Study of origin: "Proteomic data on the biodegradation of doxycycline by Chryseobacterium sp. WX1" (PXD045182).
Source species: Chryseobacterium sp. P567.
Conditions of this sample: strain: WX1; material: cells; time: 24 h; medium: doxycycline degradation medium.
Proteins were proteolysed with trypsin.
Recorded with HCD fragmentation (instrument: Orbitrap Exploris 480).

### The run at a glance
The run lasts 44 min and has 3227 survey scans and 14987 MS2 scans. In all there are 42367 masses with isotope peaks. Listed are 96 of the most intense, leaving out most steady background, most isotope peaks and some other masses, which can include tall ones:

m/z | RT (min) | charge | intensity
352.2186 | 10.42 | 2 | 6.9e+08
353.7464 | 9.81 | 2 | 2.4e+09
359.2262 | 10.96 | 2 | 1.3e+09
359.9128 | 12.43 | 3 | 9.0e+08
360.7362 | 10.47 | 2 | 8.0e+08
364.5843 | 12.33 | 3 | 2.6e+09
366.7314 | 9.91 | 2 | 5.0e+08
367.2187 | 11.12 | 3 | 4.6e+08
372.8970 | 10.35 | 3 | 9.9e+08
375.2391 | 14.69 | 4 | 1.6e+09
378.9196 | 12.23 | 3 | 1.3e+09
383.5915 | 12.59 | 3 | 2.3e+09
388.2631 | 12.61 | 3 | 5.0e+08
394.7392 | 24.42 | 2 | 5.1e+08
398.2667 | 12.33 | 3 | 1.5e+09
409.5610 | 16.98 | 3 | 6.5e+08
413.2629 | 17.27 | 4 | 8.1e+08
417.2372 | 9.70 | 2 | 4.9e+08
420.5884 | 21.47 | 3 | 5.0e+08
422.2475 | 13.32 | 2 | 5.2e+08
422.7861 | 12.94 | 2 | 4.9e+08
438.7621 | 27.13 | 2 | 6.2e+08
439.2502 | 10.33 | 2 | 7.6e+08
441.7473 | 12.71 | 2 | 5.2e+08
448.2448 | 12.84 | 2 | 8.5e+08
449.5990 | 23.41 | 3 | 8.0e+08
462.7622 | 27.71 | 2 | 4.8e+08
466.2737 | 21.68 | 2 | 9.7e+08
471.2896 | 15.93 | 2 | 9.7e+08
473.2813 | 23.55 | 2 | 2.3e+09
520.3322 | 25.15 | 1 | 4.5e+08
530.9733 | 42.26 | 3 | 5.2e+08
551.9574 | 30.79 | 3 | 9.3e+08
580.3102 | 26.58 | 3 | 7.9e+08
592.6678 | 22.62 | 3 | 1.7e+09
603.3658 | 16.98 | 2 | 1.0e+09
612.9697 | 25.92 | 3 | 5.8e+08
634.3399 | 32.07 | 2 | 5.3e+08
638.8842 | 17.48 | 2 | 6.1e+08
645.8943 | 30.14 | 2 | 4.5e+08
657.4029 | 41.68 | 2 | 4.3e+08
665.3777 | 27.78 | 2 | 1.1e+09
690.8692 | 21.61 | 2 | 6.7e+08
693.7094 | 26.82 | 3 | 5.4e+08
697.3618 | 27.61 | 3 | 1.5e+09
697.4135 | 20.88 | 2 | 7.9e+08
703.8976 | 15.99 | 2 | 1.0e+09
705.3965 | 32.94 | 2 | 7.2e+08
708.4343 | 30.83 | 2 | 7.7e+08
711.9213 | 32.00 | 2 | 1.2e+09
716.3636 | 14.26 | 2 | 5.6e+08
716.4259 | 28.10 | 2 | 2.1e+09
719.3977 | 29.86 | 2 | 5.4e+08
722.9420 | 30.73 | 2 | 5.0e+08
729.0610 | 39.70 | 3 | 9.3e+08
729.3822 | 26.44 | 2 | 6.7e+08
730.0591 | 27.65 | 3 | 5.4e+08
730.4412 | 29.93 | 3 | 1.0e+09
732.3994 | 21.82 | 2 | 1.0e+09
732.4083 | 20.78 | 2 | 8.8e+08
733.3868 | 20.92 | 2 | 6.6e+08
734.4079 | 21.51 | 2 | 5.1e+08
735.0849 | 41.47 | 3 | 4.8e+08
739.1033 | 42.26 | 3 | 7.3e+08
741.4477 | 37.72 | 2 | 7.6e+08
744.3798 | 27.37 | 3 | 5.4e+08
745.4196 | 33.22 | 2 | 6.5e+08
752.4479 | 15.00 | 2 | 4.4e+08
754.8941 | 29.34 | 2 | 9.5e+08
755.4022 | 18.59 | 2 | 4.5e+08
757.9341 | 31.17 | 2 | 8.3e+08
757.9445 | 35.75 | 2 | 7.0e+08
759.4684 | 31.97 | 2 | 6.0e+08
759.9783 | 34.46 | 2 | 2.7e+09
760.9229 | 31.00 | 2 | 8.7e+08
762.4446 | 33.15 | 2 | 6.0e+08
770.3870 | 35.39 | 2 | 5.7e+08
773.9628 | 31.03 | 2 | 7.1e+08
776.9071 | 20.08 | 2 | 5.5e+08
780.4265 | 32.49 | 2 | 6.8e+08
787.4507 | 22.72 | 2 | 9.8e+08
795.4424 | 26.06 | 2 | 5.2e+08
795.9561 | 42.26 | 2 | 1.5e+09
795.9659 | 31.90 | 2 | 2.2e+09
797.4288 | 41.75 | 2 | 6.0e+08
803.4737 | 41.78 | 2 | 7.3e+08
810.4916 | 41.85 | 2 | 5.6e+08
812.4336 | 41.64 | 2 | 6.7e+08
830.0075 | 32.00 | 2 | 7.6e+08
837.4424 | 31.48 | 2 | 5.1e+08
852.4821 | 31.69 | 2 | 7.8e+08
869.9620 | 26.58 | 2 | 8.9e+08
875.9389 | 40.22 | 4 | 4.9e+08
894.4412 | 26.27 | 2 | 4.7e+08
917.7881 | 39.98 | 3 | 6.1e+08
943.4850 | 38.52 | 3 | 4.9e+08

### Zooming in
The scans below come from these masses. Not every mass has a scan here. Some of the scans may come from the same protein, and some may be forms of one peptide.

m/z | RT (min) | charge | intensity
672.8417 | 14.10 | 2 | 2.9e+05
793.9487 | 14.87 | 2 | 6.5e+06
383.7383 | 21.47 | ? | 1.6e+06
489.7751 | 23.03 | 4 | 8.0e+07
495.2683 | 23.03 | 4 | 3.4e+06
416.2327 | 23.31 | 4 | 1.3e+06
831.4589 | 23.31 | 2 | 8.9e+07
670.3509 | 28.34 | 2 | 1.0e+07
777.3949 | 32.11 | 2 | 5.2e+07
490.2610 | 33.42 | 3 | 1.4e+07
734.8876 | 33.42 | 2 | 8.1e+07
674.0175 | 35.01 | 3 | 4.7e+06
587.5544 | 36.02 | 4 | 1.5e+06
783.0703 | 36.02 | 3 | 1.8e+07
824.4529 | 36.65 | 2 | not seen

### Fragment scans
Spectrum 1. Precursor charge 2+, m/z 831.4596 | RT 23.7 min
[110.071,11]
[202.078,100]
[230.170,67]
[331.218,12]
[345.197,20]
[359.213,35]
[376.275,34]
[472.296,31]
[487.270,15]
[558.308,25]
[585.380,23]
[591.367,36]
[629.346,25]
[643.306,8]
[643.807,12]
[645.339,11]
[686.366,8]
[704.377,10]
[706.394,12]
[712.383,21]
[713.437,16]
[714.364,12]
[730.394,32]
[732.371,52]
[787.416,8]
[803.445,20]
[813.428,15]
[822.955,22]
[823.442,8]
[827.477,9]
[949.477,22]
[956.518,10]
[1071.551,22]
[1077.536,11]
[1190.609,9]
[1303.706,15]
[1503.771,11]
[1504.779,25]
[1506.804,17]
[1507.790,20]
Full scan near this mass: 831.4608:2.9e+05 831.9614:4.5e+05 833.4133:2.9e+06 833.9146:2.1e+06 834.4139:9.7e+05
Peaks accounted for: 376.275 is y1, 591.367 is y3, 706.394 is y4, 949.477 is y6, 1077.536 is y7, 1190.609 is y8, 1303.706 is y9, 359.213 is b1, 472.296 is b2, 585.380 is b3, 713.437 is b4, 827.477 is b5, 956.518 is b6, 1071.551 is b7, 331.218 is a1, 230.170 is cleaved tag
Peptide call: (tmt)-ELLQNEDSQK(tmt) [99%]
From: 2,3,4,5-tetrahydropyridine-2,6-dicarboxylate N-succinyltransferase (EU348_22280, A0A411DTN9, Chryseobacterium indologenes)

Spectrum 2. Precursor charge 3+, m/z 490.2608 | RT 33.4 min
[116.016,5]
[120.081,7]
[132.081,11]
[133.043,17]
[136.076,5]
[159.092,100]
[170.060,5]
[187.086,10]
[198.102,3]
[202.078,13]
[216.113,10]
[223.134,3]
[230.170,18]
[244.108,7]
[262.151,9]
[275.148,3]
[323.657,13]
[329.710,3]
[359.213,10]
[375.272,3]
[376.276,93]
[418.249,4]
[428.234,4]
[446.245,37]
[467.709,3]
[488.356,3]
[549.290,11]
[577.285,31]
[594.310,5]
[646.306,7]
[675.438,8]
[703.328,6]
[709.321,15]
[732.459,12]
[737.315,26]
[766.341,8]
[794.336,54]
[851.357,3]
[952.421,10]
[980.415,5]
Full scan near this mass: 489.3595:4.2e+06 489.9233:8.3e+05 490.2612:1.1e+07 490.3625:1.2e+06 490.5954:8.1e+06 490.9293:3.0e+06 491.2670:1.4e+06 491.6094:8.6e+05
Peaks accounted for: 376.276 is y1, 675.438 is y3, 732.459 is y4, 359.213 is b1, 446.245 is b2, 577.285 is b3, 737.315 is b4, 794.336 is b5, 980.415 is b6, 329.710 is y3-17^2+, 428.234 is b2-18, 418.249 is a2, 549.290 is a3, 709.321 is a4, 766.341 is a5, 952.421 is a6, 216.113 is internal GW-28, 244.108 is internal GW, 133.043 is imm C(cam), 159.092 is imm W, 230.170 is cleaved tag
Peptide call: (tmt)-ESMC(cam)GWLK(tmt) [99%]
From: 3-demethylubiquinone-9 3-methyltransferase (AOB46_01125, A0A0N0ZYG3, Chryseobacterium indologenes)

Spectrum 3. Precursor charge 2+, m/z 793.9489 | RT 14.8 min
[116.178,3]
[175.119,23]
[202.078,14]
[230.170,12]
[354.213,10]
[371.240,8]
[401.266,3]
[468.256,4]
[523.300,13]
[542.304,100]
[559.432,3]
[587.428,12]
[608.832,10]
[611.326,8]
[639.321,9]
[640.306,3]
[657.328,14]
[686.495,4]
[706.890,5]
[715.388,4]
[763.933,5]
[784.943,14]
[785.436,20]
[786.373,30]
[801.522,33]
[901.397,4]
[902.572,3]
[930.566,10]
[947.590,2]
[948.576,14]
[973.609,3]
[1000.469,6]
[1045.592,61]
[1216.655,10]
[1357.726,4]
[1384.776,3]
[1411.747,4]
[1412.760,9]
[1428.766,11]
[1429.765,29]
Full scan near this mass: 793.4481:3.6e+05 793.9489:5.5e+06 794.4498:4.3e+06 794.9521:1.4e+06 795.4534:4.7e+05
Peaks accounted for: 175.119 is y1, 371.240 is y3, 542.304 is y5, 657.328 is y6, 786.373 is y7, 901.397 is y8, 1000.469 is y9, 587.428 is b1, 686.495 is b2, 801.522 is b3, 930.566 is b4, 1045.592 is b5, 523.300 is b5^2+, 1216.655 is b7, 608.832 is b7^2+, 706.890 is b9^2+, 354.213 is y3-17, 468.256 is y4-17, 640.306 is y6-17, 559.432 is a1, 902.572 is a4, 784.943 is precursor-18^2+, 785.436 is precursor-17^2+, 230.170 is cleaved tag
Peptide call: (tmt)-K(tmt)VDEN(deam)GNPVR [99%]
From: Bifunctional aconitate hydratase 2/2-methylisocitrate dehydratase (EU348_13130, A0A411DP37, Chryseobacterium indologenes)

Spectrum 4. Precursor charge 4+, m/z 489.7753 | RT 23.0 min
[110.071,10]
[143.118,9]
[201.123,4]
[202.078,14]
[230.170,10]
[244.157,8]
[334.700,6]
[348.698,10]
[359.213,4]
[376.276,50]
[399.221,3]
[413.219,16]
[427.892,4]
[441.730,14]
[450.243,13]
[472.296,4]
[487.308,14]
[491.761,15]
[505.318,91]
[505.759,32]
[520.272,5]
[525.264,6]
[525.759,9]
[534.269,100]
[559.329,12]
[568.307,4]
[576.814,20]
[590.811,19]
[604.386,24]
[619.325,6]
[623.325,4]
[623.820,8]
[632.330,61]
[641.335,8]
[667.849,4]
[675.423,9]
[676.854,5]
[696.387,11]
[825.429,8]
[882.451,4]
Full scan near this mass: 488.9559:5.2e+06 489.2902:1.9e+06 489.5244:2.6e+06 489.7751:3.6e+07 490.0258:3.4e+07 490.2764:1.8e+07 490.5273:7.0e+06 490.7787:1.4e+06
Peaks accounted for: 376.276 is y1, 505.318 is y2, 604.386 is y3, 675.423 is y4, 359.213 is b1, 472.296 is b2, 559.329 is b3, 696.387 is b4, 348.698 is b4^2+, 825.429 is b5, 413.219 is b5^2+, 882.451 is b6, 441.730 is b6^2+, 505.759 is b7^2+, 534.269 is b8^2+, 590.811 is b9^2+, 641.335 is b10^2+, 676.854 is b11^2+, 487.308 is y2-18, 244.157 is y2-18^2+, 525.264 is b8-18^2+, 525.759 is b8-17^2+, 632.330 is b10-18^2+, 667.849 is b11-18^2+, 201.123 is internal IS, 110.071 is imm H, 230.170 is cleaved tag
Peptide call: (tmt)-EISHEGQGLTAVEK(tmt) [99%]
From: Bifunctional aconitate hydratase 2/2-methylisocitrate dehydratase (EU348_13130, A0A411DP37, Chryseobacterium indologenes)

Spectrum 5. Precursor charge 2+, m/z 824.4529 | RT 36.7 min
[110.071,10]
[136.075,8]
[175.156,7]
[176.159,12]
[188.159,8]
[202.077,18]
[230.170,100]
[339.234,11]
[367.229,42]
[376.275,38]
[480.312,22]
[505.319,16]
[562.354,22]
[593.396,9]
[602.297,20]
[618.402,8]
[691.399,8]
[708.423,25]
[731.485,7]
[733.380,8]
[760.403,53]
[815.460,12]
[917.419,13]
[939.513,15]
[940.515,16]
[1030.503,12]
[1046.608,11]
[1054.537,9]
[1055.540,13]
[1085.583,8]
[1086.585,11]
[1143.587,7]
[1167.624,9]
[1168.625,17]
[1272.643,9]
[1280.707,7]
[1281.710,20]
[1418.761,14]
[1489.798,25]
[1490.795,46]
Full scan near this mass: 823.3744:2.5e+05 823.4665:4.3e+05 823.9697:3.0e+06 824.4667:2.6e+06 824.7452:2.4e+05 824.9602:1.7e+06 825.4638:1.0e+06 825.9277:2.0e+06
Peaks accounted for: 376.275 is y1, 505.319 is y2, 618.402 is y3, 731.485 is y4, 1046.608 is y6, 602.297 is b4, 917.419 is b6, 1030.503 is b7, 1143.587 is b8, 230.170 is cleaved tag
Peptide call: (tmt)-AEGDWELLEK(tmt) [99%]
From: Bifunctional aconitate hydratase 2/2-methylisocitrate dehydratase (EU348_13130, A0A411DP37, Chryseobacterium indologenes)

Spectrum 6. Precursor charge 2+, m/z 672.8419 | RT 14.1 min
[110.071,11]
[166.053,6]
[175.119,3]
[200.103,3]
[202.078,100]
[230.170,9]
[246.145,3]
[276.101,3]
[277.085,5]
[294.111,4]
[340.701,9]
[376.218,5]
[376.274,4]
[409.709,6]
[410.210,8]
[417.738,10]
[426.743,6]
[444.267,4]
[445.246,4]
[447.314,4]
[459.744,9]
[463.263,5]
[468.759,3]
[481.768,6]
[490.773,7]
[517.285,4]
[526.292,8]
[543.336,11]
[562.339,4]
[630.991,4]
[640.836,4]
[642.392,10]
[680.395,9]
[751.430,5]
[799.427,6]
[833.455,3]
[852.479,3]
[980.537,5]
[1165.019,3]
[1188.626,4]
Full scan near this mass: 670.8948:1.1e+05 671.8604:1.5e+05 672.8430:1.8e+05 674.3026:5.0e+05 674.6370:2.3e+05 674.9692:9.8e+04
Peaks accounted for: 166.053 is y1, 294.111 is y2, 444.267 is b2, 543.336 is b3, 680.395 is b4, 751.430 is b5, 376.218 is b5^2+, 852.479 is b6, 426.743 is b6^2+, 980.537 is b7, 490.773 is b7^2+, 526.292 is b8^2+, 276.101 is y2-18, 277.085 is y2-17, 417.738 is b6-18^2+, 481.768 is b7-18^2+, 517.285 is b8-18^2+, 110.071 is imm H, 230.170 is cleaved tag
Peptide call: (tmt)-DVVHATQAQM(ox) [99%]
From: Bifunctional aconitate hydratase 2/2-methylisocitrate dehydratase (EU348_13130, A0A411DP37, Chryseobacterium indologenes)

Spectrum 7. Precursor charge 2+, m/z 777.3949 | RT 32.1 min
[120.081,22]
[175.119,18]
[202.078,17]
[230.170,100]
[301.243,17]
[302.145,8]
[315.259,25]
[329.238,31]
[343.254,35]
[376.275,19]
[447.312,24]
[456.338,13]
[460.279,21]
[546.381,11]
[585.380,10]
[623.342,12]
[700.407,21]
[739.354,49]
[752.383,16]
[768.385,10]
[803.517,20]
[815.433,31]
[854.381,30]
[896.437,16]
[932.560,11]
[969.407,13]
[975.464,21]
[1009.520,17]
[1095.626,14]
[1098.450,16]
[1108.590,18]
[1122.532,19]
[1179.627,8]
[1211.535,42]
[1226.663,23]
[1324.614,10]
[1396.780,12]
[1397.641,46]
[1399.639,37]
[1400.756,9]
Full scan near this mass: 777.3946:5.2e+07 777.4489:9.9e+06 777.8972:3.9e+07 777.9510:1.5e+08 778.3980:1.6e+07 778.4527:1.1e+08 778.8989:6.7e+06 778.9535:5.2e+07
Peaks accounted for: 175.119 is y1, 739.354 is y6, 854.381 is y7, 969.407 is y8, 1098.450 is y9, 1211.535 is y10, 343.254 is b1, 456.338 is b2, 585.380 is b3, 700.407 is b4, 815.433 is b5, 975.464 is b6, 1122.532 is b7, 302.145 is y3-17, 315.259 is a1, 768.385 is precursor-18^2+, 120.081 is imm F, 230.170 is cleaved tag
Peptide call: (tmt)-IIEDDC(cam)FIGSR [99%]
From: 2,3,4,5-tetrahydropyridine-2,6-dicarboxylate N-succinyltransferase (EU348_22280, A0A411DTN9, Chryseobacterium indologenes)

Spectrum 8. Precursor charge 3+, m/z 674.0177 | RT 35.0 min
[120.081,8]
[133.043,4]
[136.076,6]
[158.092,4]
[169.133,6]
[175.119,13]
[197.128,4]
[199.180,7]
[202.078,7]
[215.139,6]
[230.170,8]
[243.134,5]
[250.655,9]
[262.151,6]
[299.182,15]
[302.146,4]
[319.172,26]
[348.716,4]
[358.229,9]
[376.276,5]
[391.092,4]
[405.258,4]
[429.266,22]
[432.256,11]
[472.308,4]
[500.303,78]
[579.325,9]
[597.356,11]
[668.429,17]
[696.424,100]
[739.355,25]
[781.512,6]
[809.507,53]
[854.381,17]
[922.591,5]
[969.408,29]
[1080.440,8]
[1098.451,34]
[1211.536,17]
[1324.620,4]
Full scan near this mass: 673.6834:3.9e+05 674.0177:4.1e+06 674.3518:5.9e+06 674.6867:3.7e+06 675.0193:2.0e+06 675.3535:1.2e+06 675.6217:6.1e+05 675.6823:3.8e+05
Compared with scan 7, the neutral mass is about 466.26 Da heavier. The peaks in common include scan 7's y1, y6, y7, y8, y9 and y10. Shifted by that mass: that scan's b1 to 809.507 (b6 here), b2 to 922.591 (b7 here).
Peaks accounted for: 175.119 is y1, 262.151 is y2, 319.172 is y3, 432.256 is y4, 579.325 is y5, 739.355 is y6, 854.381 is y7, 969.408 is y8, 1098.451 is y9, 1211.536 is y10, 1324.620 is y11, 358.229 is b1, 429.266 is b2, 500.303 is b3, 597.356 is b4, 696.424 is b5, 809.507 is b6, 922.591 is b7, 158.092 is y1-17, 302.146 is y3-17, 1080.440 is y9-18, 472.308 is a3, 668.429 is a5, 781.512 is a6, 169.133 is internal PV-28, 197.128 is internal PV, 215.139 is internal IE-28, 243.134 is internal IE, 391.092 is internal DDC(cam), 120.081 is imm F, 133.043 is imm C(cam), 230.170 is cleaved tag
Peptide call: (tmt)-QAAPVIIEDDC(cam)FIGSR [99%]
From: 2,3,4,5-tetrahydropyridine-2,6-dicarboxylate N-succinyltransferase (EU348_22280, A0A411DTN9, Chryseobacterium indologenes)

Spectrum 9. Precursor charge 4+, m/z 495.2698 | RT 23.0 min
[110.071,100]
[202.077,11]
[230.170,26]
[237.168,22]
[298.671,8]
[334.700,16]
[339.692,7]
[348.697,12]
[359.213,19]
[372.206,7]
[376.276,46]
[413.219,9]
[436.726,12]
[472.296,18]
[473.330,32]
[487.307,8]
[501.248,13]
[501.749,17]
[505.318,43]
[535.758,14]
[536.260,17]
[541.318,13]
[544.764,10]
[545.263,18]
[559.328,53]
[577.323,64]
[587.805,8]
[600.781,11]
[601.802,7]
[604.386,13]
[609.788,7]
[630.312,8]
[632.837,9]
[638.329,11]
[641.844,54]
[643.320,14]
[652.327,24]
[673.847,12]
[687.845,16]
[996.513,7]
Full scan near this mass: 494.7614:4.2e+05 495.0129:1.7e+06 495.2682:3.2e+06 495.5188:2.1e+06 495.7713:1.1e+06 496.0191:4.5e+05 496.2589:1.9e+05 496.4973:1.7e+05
Peaks accounted for: none
Peptide call: unknown

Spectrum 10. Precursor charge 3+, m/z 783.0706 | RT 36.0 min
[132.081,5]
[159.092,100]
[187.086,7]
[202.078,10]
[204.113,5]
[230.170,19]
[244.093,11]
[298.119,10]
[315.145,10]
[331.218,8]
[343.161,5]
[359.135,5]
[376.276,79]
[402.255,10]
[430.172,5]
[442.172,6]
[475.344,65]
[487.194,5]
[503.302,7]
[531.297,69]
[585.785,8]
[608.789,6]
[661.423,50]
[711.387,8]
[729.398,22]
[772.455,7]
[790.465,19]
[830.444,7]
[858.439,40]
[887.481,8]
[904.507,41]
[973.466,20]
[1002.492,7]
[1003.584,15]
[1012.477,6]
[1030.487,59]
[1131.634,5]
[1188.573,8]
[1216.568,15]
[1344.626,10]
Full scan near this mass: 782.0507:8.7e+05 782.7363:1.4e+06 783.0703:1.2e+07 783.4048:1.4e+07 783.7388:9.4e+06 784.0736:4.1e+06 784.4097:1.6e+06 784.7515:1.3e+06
Peaks accounted for: 376.276 is y1, 475.344 is y2, 661.423 is y3, 790.465 is y4, 904.507 is y5, 1003.584 is y6, 1131.634 is y7, 331.218 is b1, 402.255 is b2, 531.297 is b3, 729.398 is b5, 858.439 is b6, 973.466 is b7, 1030.487 is b8, 1216.568 is b9, 1344.626 is b10, 772.455 is y4-18, 887.481 is y5-17, 711.387 is b5-18, 1012.477 is b8-18, 503.302 is a3, 830.444 is a6, 1002.492 is a8, 1188.573 is a9, 244.093 is internal NE, 315.145 is internal WQ, 343.161 is internal VNE, 359.135 is internal N(deam)GW, 430.172 is internal NEW, 487.194 is internal N(deam)GWQ, 159.092 is imm W, 230.170 is cleaved tag
Peptide call: (tmt)-TAEPTEN(deam)GWQVNEWVK(tmt) [99%]
From: a variant or close relative of 2,3,4,5-tetrahydropyridine-2,6-dicarboxylate N-succinyltransferase (EU348_22280, A0A411DTN9, Chryseobacterium indologenes)

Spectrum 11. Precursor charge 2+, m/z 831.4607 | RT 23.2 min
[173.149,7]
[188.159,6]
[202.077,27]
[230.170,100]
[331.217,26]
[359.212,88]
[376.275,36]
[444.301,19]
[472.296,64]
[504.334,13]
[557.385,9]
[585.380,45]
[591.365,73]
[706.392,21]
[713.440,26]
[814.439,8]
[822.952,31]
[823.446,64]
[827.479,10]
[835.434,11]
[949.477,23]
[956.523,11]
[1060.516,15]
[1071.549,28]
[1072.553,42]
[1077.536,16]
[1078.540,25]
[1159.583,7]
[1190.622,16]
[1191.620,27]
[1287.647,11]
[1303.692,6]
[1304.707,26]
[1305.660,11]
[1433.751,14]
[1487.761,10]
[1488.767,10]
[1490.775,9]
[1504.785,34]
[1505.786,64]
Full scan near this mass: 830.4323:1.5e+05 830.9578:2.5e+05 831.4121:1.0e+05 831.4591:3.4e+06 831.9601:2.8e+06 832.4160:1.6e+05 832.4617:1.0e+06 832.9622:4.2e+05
Same precursor as scan 1. The peaks in common include scan 1's b7, y1, y3, y4, y6, y7, y8 and y9.
Peaks accounted for: 376.275 is y1, 504.334 is y2, 591.365 is y3, 706.392 is y4, 835.434 is y5, 949.477 is y6, 1077.536 is y7, 1190.622 is y8, 1303.692 is y9, 359.212 is b1, 472.296 is b2, 585.380 is b3, 713.440 is b4, 827.479 is b5, 956.523 is b6, 1071.549 is b7, 1060.516 is y7-17, 331.217 is a1, 444.301 is a2, 557.385 is a3, 822.952 is precursor-17^2+, 230.170 is cleaved tag
Peptide call: (tmt)-ELLQNEDSQK(tmt) [99%]
From: 2,3,4,5-tetrahydropyridine-2,6-dicarboxylate N-succinyltransferase (EU348_22280, A0A411DTN9, Chryseobacterium indologenes)

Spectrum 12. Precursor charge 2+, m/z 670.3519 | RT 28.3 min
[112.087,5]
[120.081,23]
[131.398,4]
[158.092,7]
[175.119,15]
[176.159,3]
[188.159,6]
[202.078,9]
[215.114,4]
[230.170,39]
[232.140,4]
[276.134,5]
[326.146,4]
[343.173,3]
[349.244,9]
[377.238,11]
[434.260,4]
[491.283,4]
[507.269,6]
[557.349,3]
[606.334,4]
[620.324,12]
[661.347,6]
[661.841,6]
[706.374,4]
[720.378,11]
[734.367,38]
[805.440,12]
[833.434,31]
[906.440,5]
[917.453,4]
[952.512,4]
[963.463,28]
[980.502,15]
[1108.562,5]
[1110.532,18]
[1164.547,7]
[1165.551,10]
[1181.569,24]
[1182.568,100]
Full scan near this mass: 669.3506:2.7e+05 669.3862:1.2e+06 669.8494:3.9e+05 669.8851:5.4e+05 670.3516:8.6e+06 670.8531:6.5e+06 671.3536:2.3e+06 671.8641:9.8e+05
Peaks accounted for: 175.119 is y1, 232.140 is y2, 507.269 is y4, 606.334 is y5, 720.378 is y6, 906.440 is y8, 963.463 is y9, 377.238 is b1, 434.260 is b2, 491.283 is b3, 620.324 is b4, 734.367 is b5, 833.434 is b6, 980.502 is b7, 1108.562 is b8, 158.092 is y1-17, 215.114 is y2-17, 343.173 is y3-17, 349.244 is a1, 706.374 is a5, 805.440 is a6, 952.512 is a7, 661.347 is precursor-18^2+, 661.841 is precursor-17^2+, 276.134 is internal FQ, 112.087 is imm R-17, 120.081 is imm F, 230.170 is cleaved tag
Peptide call: (tmt)-FGGENVFQGR [99%]
From: Bifunctional aconitate hydratase 2/2-methylisocitrate dehydratase (EU348_13130, A0A411DP37, Chryseobacterium indologenes)

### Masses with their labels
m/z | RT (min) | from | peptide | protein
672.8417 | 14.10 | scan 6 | (tmt)-DVVHATQAQM(ox) | Bifunctional aconitate hydratase 2/2-methylisocitrate dehydratase (A0A411DP37)
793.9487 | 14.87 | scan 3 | (tmt)-K(tmt)VDEN(deam)GNPVR | Bifunctional aconitate hydratase 2/2-methylisocitrate dehydratase (A0A411DP37)
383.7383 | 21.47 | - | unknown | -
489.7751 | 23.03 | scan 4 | (tmt)-EISHEGQGLTAVEK(tmt) | Bifunctional aconitate hydratase 2/2-methylisocitrate dehydratase (A0A411DP37)
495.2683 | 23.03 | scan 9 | unknown | -
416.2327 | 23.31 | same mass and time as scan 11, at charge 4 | (tmt)-ELLQNEDSQK(tmt) | 2,3,4,5-tetrahydropyridine-2,6-dicarboxylate N-succinyltransferase (A0A411DTN9)
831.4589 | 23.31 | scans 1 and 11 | (tmt)-ELLQNEDSQK(tmt) | 2,3,4,5-tetrahydropyridine-2,6-dicarboxylate N-succinyltransferase (A0A411DTN9)
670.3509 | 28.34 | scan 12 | (tmt)-FGGENVFQGR | Bifunctional aconitate hydratase 2/2-methylisocitrate dehydratase (A0A411DP37)
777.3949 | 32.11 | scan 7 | (tmt)-IIEDDC(cam)FIGSR | 2,3,4,5-tetrahydropyridine-2,6-dicarboxylate N-succinyltransferase (A0A411DTN9)
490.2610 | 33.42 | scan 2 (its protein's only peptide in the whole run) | (tmt)-ESMC(cam)GWLK(tmt) | 3-demethylubiquinone-9 3-methyltransferase (A0A0N0ZYG3) (rests on one peptide)
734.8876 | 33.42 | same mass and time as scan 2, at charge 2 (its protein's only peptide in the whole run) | (tmt)-ESMC(cam)GWLK(tmt) | 3-demethylubiquinone-9 3-methyltransferase (A0A0N0ZYG3) (rests on one peptide)
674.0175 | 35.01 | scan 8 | (tmt)-QAAPVIIEDDC(cam)FIGSR | 2,3,4,5-tetrahydropyridine-2,6-dicarboxylate N-succinyltransferase (A0A411DTN9)
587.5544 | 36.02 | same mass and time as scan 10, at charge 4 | (tmt)-TAEPTEN(deam)GWQVNEWVK(tmt) | a variant or close relative of 2,3,4,5-tetrahydropyridine-2,6-dicarboxylate N-succinyltransferase (A0A411DTN9)
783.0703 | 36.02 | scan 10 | (tmt)-TAEPTEN(deam)GWQVNEWVK(tmt) | a variant or close relative of 2,3,4,5-tetrahydropyridine-2,6-dicarboxylate N-succinyltransferase (A0A411DTN9)
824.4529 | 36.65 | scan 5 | (tmt)-AEGDWELLEK(tmt) | Bifunctional aconitate hydratase 2/2-methylisocitrate dehydratase (A0A411DP37)

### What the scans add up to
- Scans 1, 7, 8, 10 and 11: 4 peptides of 2,3,4,5-tetrahydropyridine-2,6-dicarboxylate N-succinyltransferase (EU348_22280, A0A411DTN9, Chryseobacterium indologenes) or of its close relatives.
- Scans 3, 4, 5, 6 and 12: 5 peptides of Bifunctional aconitate hydratase 2/2-methylisocitrate dehydratase (EU348_13130, A0A411DP37, Chryseobacterium indologenes). These scans cover residues 302-311, 397-410, 585-594, 598-607 and 801-810 of its 927 residues.